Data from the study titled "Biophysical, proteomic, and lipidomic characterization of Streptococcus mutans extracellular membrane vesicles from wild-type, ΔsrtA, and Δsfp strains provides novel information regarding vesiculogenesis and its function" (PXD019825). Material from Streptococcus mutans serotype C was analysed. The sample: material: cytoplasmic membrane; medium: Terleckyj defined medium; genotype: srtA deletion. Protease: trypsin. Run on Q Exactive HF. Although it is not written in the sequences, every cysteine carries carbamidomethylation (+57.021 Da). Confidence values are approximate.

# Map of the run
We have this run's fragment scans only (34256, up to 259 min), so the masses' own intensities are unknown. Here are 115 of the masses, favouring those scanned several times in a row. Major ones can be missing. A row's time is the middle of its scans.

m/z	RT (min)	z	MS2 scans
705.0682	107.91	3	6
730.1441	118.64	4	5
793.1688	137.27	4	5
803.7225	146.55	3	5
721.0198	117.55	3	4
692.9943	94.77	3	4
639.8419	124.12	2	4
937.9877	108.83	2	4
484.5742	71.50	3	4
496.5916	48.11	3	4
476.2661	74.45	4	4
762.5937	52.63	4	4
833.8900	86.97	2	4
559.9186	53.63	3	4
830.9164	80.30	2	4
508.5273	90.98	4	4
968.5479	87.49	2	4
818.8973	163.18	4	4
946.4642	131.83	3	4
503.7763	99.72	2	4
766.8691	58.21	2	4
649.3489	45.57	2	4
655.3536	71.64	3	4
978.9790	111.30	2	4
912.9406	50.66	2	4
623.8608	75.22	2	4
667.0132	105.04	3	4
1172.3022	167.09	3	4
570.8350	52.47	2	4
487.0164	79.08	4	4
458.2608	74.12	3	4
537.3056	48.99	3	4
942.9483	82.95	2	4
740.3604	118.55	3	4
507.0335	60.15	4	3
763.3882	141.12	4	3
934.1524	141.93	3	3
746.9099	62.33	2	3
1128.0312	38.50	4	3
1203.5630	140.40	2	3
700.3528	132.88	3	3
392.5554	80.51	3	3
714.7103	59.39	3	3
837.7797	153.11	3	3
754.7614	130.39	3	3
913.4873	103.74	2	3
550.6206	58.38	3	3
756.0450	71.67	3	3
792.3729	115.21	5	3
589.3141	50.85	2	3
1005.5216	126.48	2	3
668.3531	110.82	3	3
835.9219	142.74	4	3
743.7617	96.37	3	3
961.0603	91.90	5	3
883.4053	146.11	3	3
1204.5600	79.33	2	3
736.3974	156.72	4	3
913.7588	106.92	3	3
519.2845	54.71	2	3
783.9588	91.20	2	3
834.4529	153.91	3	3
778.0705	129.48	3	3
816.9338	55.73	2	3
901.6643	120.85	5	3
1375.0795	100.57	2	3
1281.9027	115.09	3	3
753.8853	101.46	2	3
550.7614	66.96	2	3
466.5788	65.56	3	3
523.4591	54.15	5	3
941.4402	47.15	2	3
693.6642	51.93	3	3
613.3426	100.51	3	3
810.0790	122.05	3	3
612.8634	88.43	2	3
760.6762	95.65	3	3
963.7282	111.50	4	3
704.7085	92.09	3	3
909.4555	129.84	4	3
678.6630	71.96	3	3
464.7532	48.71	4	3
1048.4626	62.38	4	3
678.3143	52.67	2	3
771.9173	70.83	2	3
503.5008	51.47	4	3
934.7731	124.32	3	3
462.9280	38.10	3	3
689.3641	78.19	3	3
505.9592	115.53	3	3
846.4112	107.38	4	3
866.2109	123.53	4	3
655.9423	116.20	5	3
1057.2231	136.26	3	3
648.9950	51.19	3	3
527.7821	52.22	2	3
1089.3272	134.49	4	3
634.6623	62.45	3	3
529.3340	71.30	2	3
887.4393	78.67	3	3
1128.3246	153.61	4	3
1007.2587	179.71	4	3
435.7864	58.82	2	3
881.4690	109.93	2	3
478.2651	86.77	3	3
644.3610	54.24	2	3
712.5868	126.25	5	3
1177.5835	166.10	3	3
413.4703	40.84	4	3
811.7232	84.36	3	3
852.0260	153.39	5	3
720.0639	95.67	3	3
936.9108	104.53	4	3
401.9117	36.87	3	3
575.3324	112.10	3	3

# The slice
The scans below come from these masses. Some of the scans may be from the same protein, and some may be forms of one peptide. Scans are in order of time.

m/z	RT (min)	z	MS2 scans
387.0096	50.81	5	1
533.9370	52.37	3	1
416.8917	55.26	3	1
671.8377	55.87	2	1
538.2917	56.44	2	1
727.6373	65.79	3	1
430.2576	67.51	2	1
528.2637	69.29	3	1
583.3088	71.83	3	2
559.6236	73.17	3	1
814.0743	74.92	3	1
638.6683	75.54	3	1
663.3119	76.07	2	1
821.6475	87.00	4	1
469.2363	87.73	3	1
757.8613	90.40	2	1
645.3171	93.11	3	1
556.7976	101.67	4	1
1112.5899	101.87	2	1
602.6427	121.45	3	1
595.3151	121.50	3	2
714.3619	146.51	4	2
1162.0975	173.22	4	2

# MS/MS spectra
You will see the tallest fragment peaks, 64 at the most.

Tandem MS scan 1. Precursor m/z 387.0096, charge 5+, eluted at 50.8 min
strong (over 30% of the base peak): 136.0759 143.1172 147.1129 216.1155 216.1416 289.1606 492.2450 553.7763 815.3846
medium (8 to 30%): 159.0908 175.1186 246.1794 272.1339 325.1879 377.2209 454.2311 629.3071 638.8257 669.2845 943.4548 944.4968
Best candidate: LKVNEAGIYKWHDMVK (confident, 99%)
Protein: Glutamate--tRNA ligase (gltX, Q8DVX9)
What each peak is: y1 (147.1129) | y2 (246.1794) | y3 (377.2209) | y4 (492.2450) | y5 (629.3071) | y6 (815.3846) | y8++ (553.7763) | y10++ (638.8257) | imm Y (136.0759) | imm W (159.0908)

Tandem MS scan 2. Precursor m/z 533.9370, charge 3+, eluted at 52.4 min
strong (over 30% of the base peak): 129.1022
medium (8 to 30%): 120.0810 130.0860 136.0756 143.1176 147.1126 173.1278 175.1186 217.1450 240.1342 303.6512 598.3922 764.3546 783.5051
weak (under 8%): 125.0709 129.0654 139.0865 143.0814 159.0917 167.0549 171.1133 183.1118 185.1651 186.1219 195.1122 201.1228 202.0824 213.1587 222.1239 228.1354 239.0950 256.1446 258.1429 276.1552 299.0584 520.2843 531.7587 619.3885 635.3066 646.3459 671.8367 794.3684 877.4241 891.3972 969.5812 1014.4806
Best candidate: EKSIQHLEDMLEK (probable, 90%)
Protein: Glutamate--tRNA ligase (gltX, Q8DVX9)
What each peak is: y1 (147.1126) | y2 (276.1552) | y4 (520.2843) | y5 (635.3066) | y6 (764.3546) | y7 (877.4241) | y8 (1014.4806) | y11++ (671.8367) | b2 (258.1429) | y1-H2O (129.1022) | y1-NH3 (130.0860) | b2-H2O (240.1342) | b9-H2O++ (531.7587)

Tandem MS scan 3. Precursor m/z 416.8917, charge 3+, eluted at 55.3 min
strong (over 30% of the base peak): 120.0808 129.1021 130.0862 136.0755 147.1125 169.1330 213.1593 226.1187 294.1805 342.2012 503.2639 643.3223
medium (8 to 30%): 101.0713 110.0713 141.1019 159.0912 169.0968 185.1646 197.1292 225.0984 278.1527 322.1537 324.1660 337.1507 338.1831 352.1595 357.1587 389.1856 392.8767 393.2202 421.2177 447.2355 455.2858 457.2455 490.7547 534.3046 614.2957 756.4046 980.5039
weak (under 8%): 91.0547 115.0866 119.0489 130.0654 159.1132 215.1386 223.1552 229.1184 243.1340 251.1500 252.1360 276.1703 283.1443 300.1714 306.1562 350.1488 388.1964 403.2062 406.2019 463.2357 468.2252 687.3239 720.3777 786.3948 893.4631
Best candidate: LVELYQPQMK (probable, 95%)
Protein: Glutamate--tRNA ligase (gltX, Q8DVX9)
What each peak is: y1 (147.1125) | y2 (278.1527) | y4 (503.2639) | y4++ (252.1360) | b2 (213.1593) | b3 (342.2012) | b4 (455.2858) | y1-H2O (129.1021) | y1-NH3 (130.0862) | y3-NH3 (389.1856) | y5-NH3 (614.2957) | a2 (185.1646) | internal PQM (357.1587) | imm Q (101.0713) | imm Y (136.0755)
Likely co-fragmented peptide: APVSHIWYFK [z=3] - b2 (169.0968) | y2 (294.1805) | y3 (457.2455) | y4 (643.3223) | y5 (756.4046) | y6 (893.4631)

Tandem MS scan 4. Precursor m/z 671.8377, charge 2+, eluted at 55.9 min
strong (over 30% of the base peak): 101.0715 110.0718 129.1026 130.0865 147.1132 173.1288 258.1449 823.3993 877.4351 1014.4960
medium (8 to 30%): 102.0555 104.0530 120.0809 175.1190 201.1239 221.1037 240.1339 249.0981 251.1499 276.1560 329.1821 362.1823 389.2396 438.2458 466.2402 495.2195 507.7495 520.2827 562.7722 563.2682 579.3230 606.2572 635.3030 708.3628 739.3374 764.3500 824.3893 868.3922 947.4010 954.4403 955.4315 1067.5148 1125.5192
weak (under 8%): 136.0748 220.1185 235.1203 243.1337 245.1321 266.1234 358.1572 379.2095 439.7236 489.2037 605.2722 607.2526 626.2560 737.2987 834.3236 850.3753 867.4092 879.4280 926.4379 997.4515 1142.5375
Compared with scan 2, this peptide measures about 257.13 Da lighter. Recurring here: that scan's y1, y2, y4, y5, y6, y7 and y8.
Best candidate: SIQHLEDMLEK (confident, 99%)
Protein: Glutamate--tRNA ligase (gltX, Q8DVX9)
What each peak is: y1 (147.1132) | y2 (276.1560) | y3 (389.2396) | y4 (520.2827) | y5 (635.3030) | y6 (764.3500) | y7 (877.4351) | y8 (1014.4960) | y8++ (507.7495) | y9 (1142.5375) | b2 (201.1239) | b3 (329.1821) | b4 (466.2402) | b5 (579.3230) | b6 (708.3628) | b7 (823.3993) | b8 (954.4403) | b9 (1067.5148) | y1-H2O (129.1026) | y1-NH3 (130.0865) | y2-H2O (258.1449) | y8-NH3 (997.4515) | y9-NH3 (1125.5192) | y9-H2O++ (562.7722) | y9-NH3++ (563.2682) | a2 (173.1288) | a4 (438.2458) | a8 (926.4379) | internal LE (243.1337) | internal ML (245.1321) | internal HL (251.1499) | internal QH (266.1234) | internal IQH (379.2095) | internal LEDM (489.2037) | internal HLED (495.2195) | imm Q (101.0715) | imm E (102.0555) | imm M (104.0530) | imm H (110.0718)

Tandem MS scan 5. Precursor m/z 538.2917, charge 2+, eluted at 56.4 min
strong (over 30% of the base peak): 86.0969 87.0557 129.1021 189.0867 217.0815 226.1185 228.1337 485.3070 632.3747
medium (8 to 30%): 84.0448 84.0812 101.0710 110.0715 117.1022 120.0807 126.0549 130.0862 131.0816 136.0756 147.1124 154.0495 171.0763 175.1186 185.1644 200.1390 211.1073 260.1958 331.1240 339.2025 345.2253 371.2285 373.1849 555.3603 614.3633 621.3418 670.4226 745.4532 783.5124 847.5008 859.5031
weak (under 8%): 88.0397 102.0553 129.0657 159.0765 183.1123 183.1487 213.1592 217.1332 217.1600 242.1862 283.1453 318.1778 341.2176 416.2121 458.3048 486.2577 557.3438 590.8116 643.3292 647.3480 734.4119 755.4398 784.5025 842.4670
Best candidate: SENIFPQIK (confident, 99%)
Protein: Glutamate--tRNA ligase (gltX, Q8DVX9)
What each peak is: y1 (147.1124) | y2 (260.1958) | y4 (485.3070) | y5 (632.3747) | y6 (745.4532) | y7 (859.5031) | b2 (217.0815) | b3 (331.1240) | y1-H2O (129.1021) | y1-NH3 (130.0862) | y2-H2O (242.1862) | y3-NH3 (371.2285) | y7-NH3 (842.4670) | y8-NH3++ (486.2577) | a2 (189.0867) | internal NI-CO (200.1390) | internal PQ (226.1185) | internal NI (228.1337) | internal PQI (339.2025) | internal FPQ (373.1849) | imm E-H2O (84.0448) | imm K-NH3 (84.0812) | imm L/I (86.0969) | imm N (87.0557) | imm Q (101.0710) | imm E (102.0553) | imm F (120.0807)

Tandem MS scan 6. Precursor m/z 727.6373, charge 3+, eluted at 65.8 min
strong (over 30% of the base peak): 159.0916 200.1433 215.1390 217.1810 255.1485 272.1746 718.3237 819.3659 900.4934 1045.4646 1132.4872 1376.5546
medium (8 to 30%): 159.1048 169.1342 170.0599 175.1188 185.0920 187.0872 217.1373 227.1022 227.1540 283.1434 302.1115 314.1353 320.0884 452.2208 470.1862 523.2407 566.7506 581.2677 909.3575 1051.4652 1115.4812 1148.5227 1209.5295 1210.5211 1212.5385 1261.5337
Best candidate: WLGM(ox)DWDESPETHENYR (confident, 99%)
Protein: Glutamate--tRNA ligase (gltX, Q8DVX9)
What each peak is: y1 (175.1188) | y3 (452.2208) | y4 (581.2677) | y5 (718.3237) | y6 (819.3659) | y8 (1045.4646) | y8++ (523.2407) | y9 (1132.4872) | y9++ (566.7506) | y10 (1261.5337) | y11 (1376.5546) | y9-NH3 (1115.4812) | a2 (272.1746) | internal SP (185.0920) | internal PE (227.1022) | internal DW (302.1115) | internal ESP (314.1353) | internal GM(ox)D (320.0884) | imm W (159.0916)

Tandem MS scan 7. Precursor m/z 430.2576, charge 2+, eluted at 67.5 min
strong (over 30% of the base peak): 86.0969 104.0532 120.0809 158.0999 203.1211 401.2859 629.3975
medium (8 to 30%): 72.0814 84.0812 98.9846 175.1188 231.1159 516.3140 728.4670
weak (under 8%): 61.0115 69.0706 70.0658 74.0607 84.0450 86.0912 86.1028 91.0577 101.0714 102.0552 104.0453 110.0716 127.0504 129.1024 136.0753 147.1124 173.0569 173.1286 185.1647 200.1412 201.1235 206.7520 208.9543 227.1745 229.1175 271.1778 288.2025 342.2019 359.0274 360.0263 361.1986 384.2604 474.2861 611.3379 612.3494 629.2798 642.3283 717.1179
Best candidate: MVIDLIR (confident, 99%)
Protein: Cytidine deaminase (IGS65_002660, A0AAX1K3L4)
What each peak is: y1 (175.1188) | y2 (288.2025) | y3 (401.2859) | y4 (516.3140) | y5 (629.3975) | y6 (728.4670) | b2 (231.1159) | y2-NH3 (271.1778) | y3-NH3 (384.2604) | a2 (203.1211) | internal ID-CO (201.1235) | internal LI (227.1745) | internal ID (229.1175) | internal IDL (342.2019) | imm V (72.0814) | imm L/I (86.0969) | imm M (104.0532)

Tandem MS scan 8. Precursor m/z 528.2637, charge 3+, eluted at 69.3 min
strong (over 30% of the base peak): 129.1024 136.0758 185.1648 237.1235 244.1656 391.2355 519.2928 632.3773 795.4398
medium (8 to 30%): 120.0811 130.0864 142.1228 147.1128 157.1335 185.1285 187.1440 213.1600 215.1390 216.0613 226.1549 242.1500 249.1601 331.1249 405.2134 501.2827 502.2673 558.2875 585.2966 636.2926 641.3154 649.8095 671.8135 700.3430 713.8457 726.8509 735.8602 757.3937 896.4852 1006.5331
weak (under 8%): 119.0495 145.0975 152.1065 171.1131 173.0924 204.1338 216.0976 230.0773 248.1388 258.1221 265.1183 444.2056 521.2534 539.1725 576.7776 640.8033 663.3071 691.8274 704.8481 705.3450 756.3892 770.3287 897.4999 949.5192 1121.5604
Best candidate: unidentified

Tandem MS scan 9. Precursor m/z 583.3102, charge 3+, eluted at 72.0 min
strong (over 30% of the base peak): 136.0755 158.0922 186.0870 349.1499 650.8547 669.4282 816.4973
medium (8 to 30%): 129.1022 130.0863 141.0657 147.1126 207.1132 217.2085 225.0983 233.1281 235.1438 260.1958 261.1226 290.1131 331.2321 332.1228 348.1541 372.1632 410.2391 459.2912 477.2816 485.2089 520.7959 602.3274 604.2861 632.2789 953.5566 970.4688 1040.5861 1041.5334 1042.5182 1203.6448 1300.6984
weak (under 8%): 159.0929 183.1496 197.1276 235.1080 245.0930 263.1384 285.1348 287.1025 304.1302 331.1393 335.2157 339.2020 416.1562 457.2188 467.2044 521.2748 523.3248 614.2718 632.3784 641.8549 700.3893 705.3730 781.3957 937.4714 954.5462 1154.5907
Best candidate: NAYVPYSHFPIGAALK (confident, 99%)
Protein: Cytidine deaminase (IGS65_002660, A0AAX1K3L4)
What each peak is: y1 (147.1126) | y2 (260.1958) | y3 (331.2321) | y5 (459.2912) | y7 (669.4282) | y7++ (335.2157) | y8 (816.4973) | y9 (953.5566) | y9++ (477.2816) | y10 (1040.5861) | y10++ (520.7959) | y11 (1203.6448) | y11++ (602.3274) | y12 (1300.6984) | y12++ (650.8547) | y13++ (700.3893) | b2 (186.0870) | b3 (349.1499) | y1-H2O (129.1022) | y1-NH3 (130.0863) | y12-H2O++ (641.8549) | b3-H2O (331.1393) | b3-NH3 (332.1228) | a2 (158.0922) | internal VP (197.1276) | internal AY-CO (207.1132) | internal SH (225.0983) | internal PY-CO (233.1281) | internal AY (235.1080) | internal YV-CO (235.1438) | internal PY (261.1226) | internal YV (263.1384) | internal HF (285.1348) | internal PIGA (339.2020) | internal PYS (348.1541) | internal SHF (372.1632) | internal PIGAA (410.2391) | internal PIGAAL (523.3248) | internal PYSHF (632.2789) | imm Y (136.0755)

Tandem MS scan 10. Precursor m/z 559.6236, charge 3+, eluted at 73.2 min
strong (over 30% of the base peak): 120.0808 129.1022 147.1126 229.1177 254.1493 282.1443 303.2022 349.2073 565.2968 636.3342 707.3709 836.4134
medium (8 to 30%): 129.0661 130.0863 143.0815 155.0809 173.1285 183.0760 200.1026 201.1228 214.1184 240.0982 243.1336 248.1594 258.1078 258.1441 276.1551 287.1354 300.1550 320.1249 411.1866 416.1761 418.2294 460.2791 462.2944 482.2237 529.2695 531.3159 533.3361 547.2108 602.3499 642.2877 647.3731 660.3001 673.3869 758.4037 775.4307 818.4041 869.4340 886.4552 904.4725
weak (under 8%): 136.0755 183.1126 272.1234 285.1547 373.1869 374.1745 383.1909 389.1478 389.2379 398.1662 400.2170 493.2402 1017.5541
Best candidate: ISAQEMLEQNALTTK (confident, 99%)
Protein: RNA-binding protein KhpB (khpB, A0AAX1K0E5)
What each peak is: y1 (147.1126) | y2 (248.1594) | y3 (349.2073) | y4 (462.2944) | y6 (647.3731) | y7 (775.4307) | y8 (904.4725) | y9 (1017.5541) | b2 (201.1228) | b4 (400.2170) | b6 (660.3001) | y1-H2O (129.1022) | y1-NH3 (130.0863) | y7-NH3 (758.4037) | y8-H2O (886.4552) | b2-H2O (183.1126) | b3-H2O (254.1493) | b4-NH3 (383.1909) | b6-H2O (642.2877) | a2 (173.1285) | internal SAQ (287.1354) | internal EML (374.1745) | internal QEM (389.1478) | internal SAQE (416.1761)

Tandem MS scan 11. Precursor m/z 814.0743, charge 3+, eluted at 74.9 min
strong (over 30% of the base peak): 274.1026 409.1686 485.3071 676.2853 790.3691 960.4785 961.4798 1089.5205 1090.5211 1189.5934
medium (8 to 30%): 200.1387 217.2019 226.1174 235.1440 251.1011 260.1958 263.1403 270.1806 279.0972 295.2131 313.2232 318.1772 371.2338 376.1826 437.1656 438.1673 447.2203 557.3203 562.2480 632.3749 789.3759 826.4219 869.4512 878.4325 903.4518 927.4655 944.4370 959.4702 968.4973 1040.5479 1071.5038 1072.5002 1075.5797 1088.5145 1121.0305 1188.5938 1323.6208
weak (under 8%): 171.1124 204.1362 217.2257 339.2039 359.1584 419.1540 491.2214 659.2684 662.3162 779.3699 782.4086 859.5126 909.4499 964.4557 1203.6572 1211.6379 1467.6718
Relative to scan 5, this peptide measures about 1364.63 Da heavier. The peaks in common include that scan's y2, y4 and y5.
Best candidate: AKLEAMSDEDFKSENIFPQIK (probable, 90%)
Protein: Glutamate--tRNA ligase (gltX, Q8DVX9)
What each peak is: y2 (260.1958) | y4 (485.3071) | y5 (632.3749) | y9 (1075.5797) | y10 (1203.6572) | y16++ (964.4557) | y19++ (1121.0305) | b2 (200.1387) | b3 (313.2232) | b3-H2O (295.2131)

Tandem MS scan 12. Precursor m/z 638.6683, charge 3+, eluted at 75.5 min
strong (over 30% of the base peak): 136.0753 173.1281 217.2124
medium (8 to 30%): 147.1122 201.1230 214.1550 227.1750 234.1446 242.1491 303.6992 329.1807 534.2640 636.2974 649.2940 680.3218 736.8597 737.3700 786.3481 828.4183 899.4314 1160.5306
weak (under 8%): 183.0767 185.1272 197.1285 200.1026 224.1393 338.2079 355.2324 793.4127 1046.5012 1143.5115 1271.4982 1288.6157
Best candidate: SLQLLAQNFLHDHYSK (confident, 99%)
Protein: RNA-binding protein KhpB (khpB, A0AAX1K0E5)
What each peak is: y1 (147.1122) | y2 (234.1446) | y4 (534.2640) | y5 (649.2940) | y6 (786.3481) | y7 (899.4314) | y8 (1046.5012) | y9 (1160.5306) | y10 (1288.6157) | y11++ (680.3218) | y12++ (736.8597) | y13++ (793.4127) | b2 (201.1230) | b3 (329.1807) | y9-NH3 (1143.5115) | y10-NH3++ (636.2974) | a2 (173.1281) | internal LA (185.1272) | internal AQ (200.1026) | internal LQ-CO (214.1550) | internal LL (227.1750) | internal LQ (242.1491) | internal LQL (355.2324) | imm Y (136.0753)

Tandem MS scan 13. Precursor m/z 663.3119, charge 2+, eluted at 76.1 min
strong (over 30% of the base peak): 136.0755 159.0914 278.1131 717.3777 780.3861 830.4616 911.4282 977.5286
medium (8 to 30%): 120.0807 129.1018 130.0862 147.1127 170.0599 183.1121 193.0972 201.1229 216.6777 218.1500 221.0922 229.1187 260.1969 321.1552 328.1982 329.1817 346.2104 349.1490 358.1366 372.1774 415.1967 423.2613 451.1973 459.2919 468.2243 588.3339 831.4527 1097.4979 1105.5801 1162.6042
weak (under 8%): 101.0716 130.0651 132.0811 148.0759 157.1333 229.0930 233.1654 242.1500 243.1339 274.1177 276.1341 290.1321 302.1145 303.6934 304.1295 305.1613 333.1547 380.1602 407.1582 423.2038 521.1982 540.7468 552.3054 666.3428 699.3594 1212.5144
Best candidate: LDWMNNEYIK (confident, 99%)
Protein: Glutamate--tRNA ligase (gltX, Q8DVX9)
What each peak is: y1 (147.1127) | y2 (260.1969) | y3 (423.2613) | y4 (552.3054) | y5 (666.3428) | y6 (780.3861) | y7 (911.4282) | y8 (1097.4979) | y9 (1212.5144) | b2 (229.1187) | b3 (415.1967) | y1-H2O (129.1018) | y1-NH3 (130.0862) | y8-NH3++ (540.7468) | a2 (201.1229) | internal NNE (358.1366) | internal NEY (407.1582) | internal NNEY (521.1982) | imm Y (136.0755) | imm W (159.0914)
Likely co-fragmented peptide: YGGAFLEELQAK [z=2] - y2 (218.1500) | b2 (221.0922) | b3 (278.1131) | y3 (346.2104) | b4 (349.1490) | y4 (459.2919) | y5 (588.3339) | y6 (717.3777) | y7 (830.4616) | y8 (977.5286) | y10 (1105.5801) | y11 (1162.6042)

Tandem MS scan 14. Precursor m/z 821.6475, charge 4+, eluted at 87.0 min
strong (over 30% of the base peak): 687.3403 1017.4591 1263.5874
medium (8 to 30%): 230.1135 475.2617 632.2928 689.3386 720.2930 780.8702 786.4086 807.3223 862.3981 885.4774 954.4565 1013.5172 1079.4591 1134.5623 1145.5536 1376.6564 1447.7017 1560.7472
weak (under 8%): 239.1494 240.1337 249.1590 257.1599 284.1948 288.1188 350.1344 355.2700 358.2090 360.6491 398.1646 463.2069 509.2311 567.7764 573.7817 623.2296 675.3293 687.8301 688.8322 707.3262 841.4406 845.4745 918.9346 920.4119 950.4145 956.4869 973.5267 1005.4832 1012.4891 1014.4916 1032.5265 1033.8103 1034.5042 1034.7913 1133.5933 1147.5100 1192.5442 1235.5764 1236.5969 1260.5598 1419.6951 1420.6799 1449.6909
Best candidate: AISEGYRDLEEIAIYGETQKPISPCGACR (confident, 99%)
Protein: Cytidine deaminase (IGS65_002660, A0AAX1K3L4)
What each peak is: y4 (463.2069) | y5 (623.2296) | y6 (720.2930) | y6++ (360.6491) | y7 (807.3223) | y8 (920.4119) | y9 (1017.4591) | y9++ (509.2311) | y10 (1145.5536) | y12++ (687.8301) | y14 (1560.7472) | y14++ (780.8702) | y15++ (862.3981) | y16++ (918.9346) | y17++ (954.4565) | y27+++ (1033.8103) | b9 (1005.4832) | b10 (1134.5623) | b10++ (567.7764) | b11 (1263.5874) | b11++ (632.2928) | b12 (1376.6564) | b12++ (688.8322) | b13 (1447.7017) | internal TQ (230.1135) | internal QK (257.1599) | internal GET (288.1188) | internal EGY (350.1344) | internal TQK (358.2090) | b12++ isotope (689.3386)
Likely co-fragmented peptide: GAVKVEADANGWETFVVPDSVGGR [z=3] - y5 (475.2617) | y7 (687.3403) | y8 (786.4086) | b9 (841.4406) | y9 (885.4774) | y11 (1133.5933)

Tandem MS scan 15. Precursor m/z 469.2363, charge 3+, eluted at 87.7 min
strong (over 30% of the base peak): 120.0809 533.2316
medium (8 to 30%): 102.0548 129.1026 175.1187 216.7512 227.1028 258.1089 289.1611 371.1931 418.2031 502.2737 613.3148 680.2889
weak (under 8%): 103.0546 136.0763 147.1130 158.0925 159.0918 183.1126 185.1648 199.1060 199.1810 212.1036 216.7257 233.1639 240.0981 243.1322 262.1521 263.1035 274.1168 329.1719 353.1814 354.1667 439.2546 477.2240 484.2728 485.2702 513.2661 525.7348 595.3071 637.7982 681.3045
Best candidate: QELIELFDENR (confident, 99%)
Protein: Glutamate--tRNA ligase (gltX, Q8DVX9)
What each peak is: y1 (175.1187) | y2 (289.1611) | y3 (418.2031) | y4 (533.2316) | y5 (680.2889) | b2 (258.1089) | b3 (371.1931) | b4 (484.2728) | b5 (613.3148) | y1-NH3 (158.0925) | b2-H2O (240.0981) | b3-H2O (353.1814) | b3-NH3 (354.1667) | b5-H2O (595.3071) | internal EL (243.1322) | internal FD (263.1035) | imm E (102.0548) | imm F (120.0809)

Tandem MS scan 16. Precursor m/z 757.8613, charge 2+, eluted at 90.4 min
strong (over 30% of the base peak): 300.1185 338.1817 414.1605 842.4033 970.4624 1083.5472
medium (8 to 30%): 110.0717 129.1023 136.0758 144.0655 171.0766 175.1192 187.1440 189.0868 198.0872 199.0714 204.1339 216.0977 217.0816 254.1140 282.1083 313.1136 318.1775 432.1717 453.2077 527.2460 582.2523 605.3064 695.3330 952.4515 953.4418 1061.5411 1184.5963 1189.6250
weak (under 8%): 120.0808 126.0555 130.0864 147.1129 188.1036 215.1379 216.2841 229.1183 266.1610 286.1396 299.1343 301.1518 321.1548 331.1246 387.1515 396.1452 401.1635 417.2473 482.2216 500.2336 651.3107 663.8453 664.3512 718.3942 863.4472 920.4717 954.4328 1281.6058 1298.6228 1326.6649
Best candidate: DTNTLQFIEDYR (confident, 99%)
Protein: Glutamate--tRNA ligase (gltX, Q8DVX9)
What each peak is: y1 (175.1192) | y2 (338.1817) | y3 (453.2077) | y4 (582.2523) | y5 (695.3330) | y6 (842.4033) | y7 (970.4624) | y8 (1083.5472) | y9 (1184.5963) | b2 (217.0816) | b3 (331.1246) | b4 (432.1717) | y2-NH3 (321.1548) | y7-H2O (952.4515) | y7-NH3 (953.4418) | y10-NH3 (1281.6058) | b2-H2O (199.0714) | b3-H2O (313.1136) | b4-H2O (414.1605) | b5-H2O (527.2460) | a2 (189.0868) | internal TL-CO (187.1440) | internal TN-CO (188.1036) | internal TN-H2O (198.0872) | internal TL (215.1379) | internal TN (216.0977) | imm F (120.0808) | imm Y (136.0758)
Likely co-fragmented peptide: DTTIDGLDIHKDDILGMVNGK [z=3] - y1 (147.1129) | y2 (204.1339) | y3 (318.1775) | y4 (417.2473) | y6 (605.3064) | y7 (718.3942) | y11 (1189.6250)

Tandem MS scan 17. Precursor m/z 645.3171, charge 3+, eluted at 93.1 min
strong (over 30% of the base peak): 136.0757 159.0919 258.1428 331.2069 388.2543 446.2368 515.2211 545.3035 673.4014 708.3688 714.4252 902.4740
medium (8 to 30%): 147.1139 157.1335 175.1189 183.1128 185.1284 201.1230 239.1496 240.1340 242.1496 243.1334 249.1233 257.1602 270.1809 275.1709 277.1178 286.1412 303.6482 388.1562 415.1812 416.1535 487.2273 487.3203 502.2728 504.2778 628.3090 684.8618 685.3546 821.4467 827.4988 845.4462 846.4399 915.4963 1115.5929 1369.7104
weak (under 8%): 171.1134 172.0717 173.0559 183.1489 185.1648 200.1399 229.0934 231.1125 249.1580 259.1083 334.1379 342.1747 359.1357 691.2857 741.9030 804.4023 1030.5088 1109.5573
Best candidate: GDIEFEGGNIGGDWVIQK (confident, 99%)
Protein: Glutamate--tRNA ligase (gltX, Q8DVX9)
What each peak is: y1 (147.1139) | y2 (275.1709) | y3 (388.2543) | y4 (487.3203) | y5 (673.4014) | y7 (845.4462) | y8 (902.4740) | b2 (173.0559) | b3 (286.1412) | b4 (415.1812) | b6 (691.2857) | y2-H2O (257.1602) | a3 (258.1428) | internal GGN (229.0934) | internal FEG (334.1379) | internal GGNI (342.1747) | internal GDW (359.1357) | internal GGDW (416.1535) | imm W (159.0919)

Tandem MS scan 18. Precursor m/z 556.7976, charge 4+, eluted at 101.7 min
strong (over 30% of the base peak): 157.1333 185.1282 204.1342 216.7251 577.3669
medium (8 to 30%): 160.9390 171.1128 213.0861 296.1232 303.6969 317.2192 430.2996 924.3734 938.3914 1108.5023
Best candidate: IAVSGEMHGPELPDTIFLLGK (probable, 90%)
Protein: Glutamate--tRNA ligase (gltX, Q8DVX9)
What each peak is: y2 (204.1342) | y3 (317.2192) | y4 (430.2996) | y5 (577.3669) | b2 (185.1282) | b11 (1108.5023) | a2 (157.1333) | internal AV (171.1128) | internal PD (213.0861)

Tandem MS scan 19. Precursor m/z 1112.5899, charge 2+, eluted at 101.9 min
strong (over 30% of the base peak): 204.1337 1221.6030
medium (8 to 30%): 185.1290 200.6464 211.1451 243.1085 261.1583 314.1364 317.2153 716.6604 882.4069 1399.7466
Same neutral mass as scan 18, at another charge and at about the same time. The peaks in common include that scan's b2, y2 and y3.
Best candidate: IAVSGEMHGPELPDTIFLLGK (probable, 90%)
Protein: Glutamate--tRNA ligase (gltX, Q8DVX9)
What each peak is: y2 (204.1337) | y3 (317.2153) | b2 (185.1290) | b9 (882.4069) | b12 (1221.6030) | internal LP (211.1451) | internal IF (261.1583) | internal PDT (314.1364)

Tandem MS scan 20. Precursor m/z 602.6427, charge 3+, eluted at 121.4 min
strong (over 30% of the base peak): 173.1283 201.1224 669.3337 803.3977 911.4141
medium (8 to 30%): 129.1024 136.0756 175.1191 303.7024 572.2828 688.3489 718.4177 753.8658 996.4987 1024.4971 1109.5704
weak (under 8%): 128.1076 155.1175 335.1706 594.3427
Best candidate: TVVMTVEELLPYSFR with a sodium ion in place of a proton (+21.982 Da) (unlocalised) (probable, 90%)
Protein: Cytidine deaminase (IGS65_002660, A0AAX1K3L4)
What each peak is: y1 (175.1191) | y4 (572.2828) | y5 (669.3337) | y5++ (335.1706) | y11++ (688.3489) | y12++ (753.8658) | y13++ (803.3977) | b2 (201.1224) | b8 (911.4141) | b9 (1024.4971) | a2 (173.1283) | a9 (996.4987) | imm Y (136.0756)

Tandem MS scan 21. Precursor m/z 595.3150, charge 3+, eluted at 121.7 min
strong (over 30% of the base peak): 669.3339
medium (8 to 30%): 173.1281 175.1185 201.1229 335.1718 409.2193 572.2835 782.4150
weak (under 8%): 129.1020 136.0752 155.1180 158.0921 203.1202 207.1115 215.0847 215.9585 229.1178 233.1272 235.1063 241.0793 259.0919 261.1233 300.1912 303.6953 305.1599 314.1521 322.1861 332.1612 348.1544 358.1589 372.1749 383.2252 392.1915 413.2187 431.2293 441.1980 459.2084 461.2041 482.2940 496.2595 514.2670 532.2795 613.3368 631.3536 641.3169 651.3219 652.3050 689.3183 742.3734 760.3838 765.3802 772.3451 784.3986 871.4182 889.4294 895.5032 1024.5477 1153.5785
Relative to scan 20, this peptide measures about 21.98 Da lighter. The peaks in common include that scan's b2, y1, y4, y5 and y5++. Shifted by that mass: that scan's b8 to 889.4294.
Best candidate: TVVMTVEELLPYSFR (confident, 99%)
Protein: Cytidine deaminase (IGS65_002660, A0AAX1K3L4)
What each peak is: y1 (175.1185) | y2 (322.1861) | y3 (409.2193) | y4 (572.2835) | y5 (669.3339) | y5++ (335.1718) | y6 (782.4150) | y7 (895.5032) | y8 (1024.5477) | y9 (1153.5785) | b2 (201.1229) | b3 (300.1912) | b4 (431.2293) | b5 (532.2795) | b6 (631.3536) | b7 (760.3838) | b8 (889.4294) | y1-NH3 (158.0921) | y2-NH3 (305.1599) | y3-NH3 (392.1915) | y5-H2O (651.3219) | y5-NH3 (652.3050) | y6-NH3 (765.3802) | b4-H2O (413.2187) | b5-H2O (514.2670) | b6-H2O (613.3368) | b7-H2O (742.3734) | b8-H2O (871.4182) | a2 (173.1281) | internal SF-CO (207.1115) | internal VE (229.1178) | internal PY-CO (233.1272) | internal SF (235.1063) | internal EE-H2O (241.0793) | internal EE (259.0919) | internal PY (261.1233) | internal VMT-H2O (314.1521) | internal VMT (332.1612) | internal PYS (348.1544) | internal VEE (358.1589) | internal EEL (372.1749) | internal TVEE (459.2084) | internal MTVE (461.2041) | imm Y (136.0752)

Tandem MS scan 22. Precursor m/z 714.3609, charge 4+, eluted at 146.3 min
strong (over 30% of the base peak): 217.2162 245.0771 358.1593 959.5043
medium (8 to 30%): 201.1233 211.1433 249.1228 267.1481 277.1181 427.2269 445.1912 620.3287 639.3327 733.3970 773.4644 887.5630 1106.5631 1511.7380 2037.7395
Best candidate: SIDEIVPLTDLFFEEFPELSKEEK (probable, 90%)
Protein: a variant or close relative of Glutamate--tRNA ligase (gltX, Q8DVX9)
What each peak is: y4++ (267.1481) | y5 (620.3287) | y6 (733.3970) | y8 (959.5043) | y9 (1106.5631) | y12 (1511.7380) | b2 (201.1233) | b4 (445.1912) | b6-H2O (639.3327) | internal PL (211.1433) | internal DE (245.0771) | internal FE-CO (249.1228) | internal FE (277.1181) | internal IDE (358.1593)

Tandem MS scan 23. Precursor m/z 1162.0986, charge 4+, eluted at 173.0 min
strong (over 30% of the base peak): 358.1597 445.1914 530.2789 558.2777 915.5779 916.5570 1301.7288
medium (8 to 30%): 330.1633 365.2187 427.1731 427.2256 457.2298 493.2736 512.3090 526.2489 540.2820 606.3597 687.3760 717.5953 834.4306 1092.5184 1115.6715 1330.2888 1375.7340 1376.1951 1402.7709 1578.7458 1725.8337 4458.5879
Best candidate: SIDEIVPLTDLFFEEFPELSKEEKEFMTGETVPIVLQAFK (probable, 90%)
Protein: a variant or close relative of Glutamate--tRNA ligase (gltX, Q8DVX9)
What each peak is: y3 (365.2187) | y4 (493.2736) | y5 (606.3597) | y8 (915.5779) | y10 (1115.6715) | y12 (1301.7288) | y13 (1402.7709) | y24++ (1375.7340) | b4 (445.1914) | b5 (558.2777) | a5 (530.2789) | internal LTD (330.1633) | internal IDE (358.1597) | internal DEIV (457.2298)

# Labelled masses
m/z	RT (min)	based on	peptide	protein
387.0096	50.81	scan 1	LKVNEAGIYKWHDMVK	gltX
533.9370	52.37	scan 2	EKSIQHLEDMLEK	gltX
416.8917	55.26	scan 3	LVELYQPQMK	gltX
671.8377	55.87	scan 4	SIQHLEDMLEK	gltX
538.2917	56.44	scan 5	SENIFPQIK	gltX
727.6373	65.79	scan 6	WLGM(ox)DWDESPETHENYR	gltX
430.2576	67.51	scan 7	MVIDLIR	Cytidine deaminase (A0AAX1K3L4)
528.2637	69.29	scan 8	unknown	-
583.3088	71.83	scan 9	NAYVPYSHFPIGAALK	Cytidine deaminase (A0AAX1K3L4)
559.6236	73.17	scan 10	ISAQEMLEQNALTTK	khpB
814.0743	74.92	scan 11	AKLEAMSDEDFKSENIFPQIK	gltX
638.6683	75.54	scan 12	SLQLLAQNFLHDHYSK	khpB
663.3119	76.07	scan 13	LDWMNNEYIK	gltX
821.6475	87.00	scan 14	AISEGYRDLEEIAIYGETQKPISPCGACR	Cytidine deaminase (A0AAX1K3L4)
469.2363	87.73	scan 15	QELIELFDENR	gltX
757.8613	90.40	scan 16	DTNTLQFIEDYR	gltX
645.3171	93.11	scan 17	GDIEFEGGNIGGDWVIQK	gltX
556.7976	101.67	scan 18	IAVSGEMHGPELPDTIFLLGK	gltX
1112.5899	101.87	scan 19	IAVSGEMHGPELPDTIFLLGK	gltX
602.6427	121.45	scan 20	TVVMTVEELLPYSFR and a sodium ion in place of a proton (+21.982 Da), position not fixed by the fragments	Cytidine deaminase (A0AAX1K3L4)
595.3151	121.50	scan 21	TVVMTVEELLPYSFR	Cytidine deaminase (A0AAX1K3L4)
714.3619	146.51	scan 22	SIDEIVPLTDLFFEEFPELSKEEK	a variant or close relative of gltX
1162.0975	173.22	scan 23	SIDEIVPLTDLFFEEFPELSKEEKEFMTGETVPIVLQAFK	a variant or close relative of gltX

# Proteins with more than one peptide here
- Scans 1, 2, 3, 4, 5, 6, 11, 13, 15, 16, 17, 18, 19, 22 and 23: 14 peptides of Glutamate--tRNA ligase (gltX, Q8DVX9) or of its close relatives.
- Scans 7, 9, 14, 20 and 21: 4 peptides of Cytidine deaminase (IGS65_002660, A0AAX1K3L4). These scans cover residues 1-7, 15-30, 61-89 and 111-125 of its 128 residues.
- Scans 10 and 12: 2 peptides of RNA-binding protein KhpB (khpB, A0AAX1K0E5). These scans cover residues 122-136 and 227-242 of its 322 residues.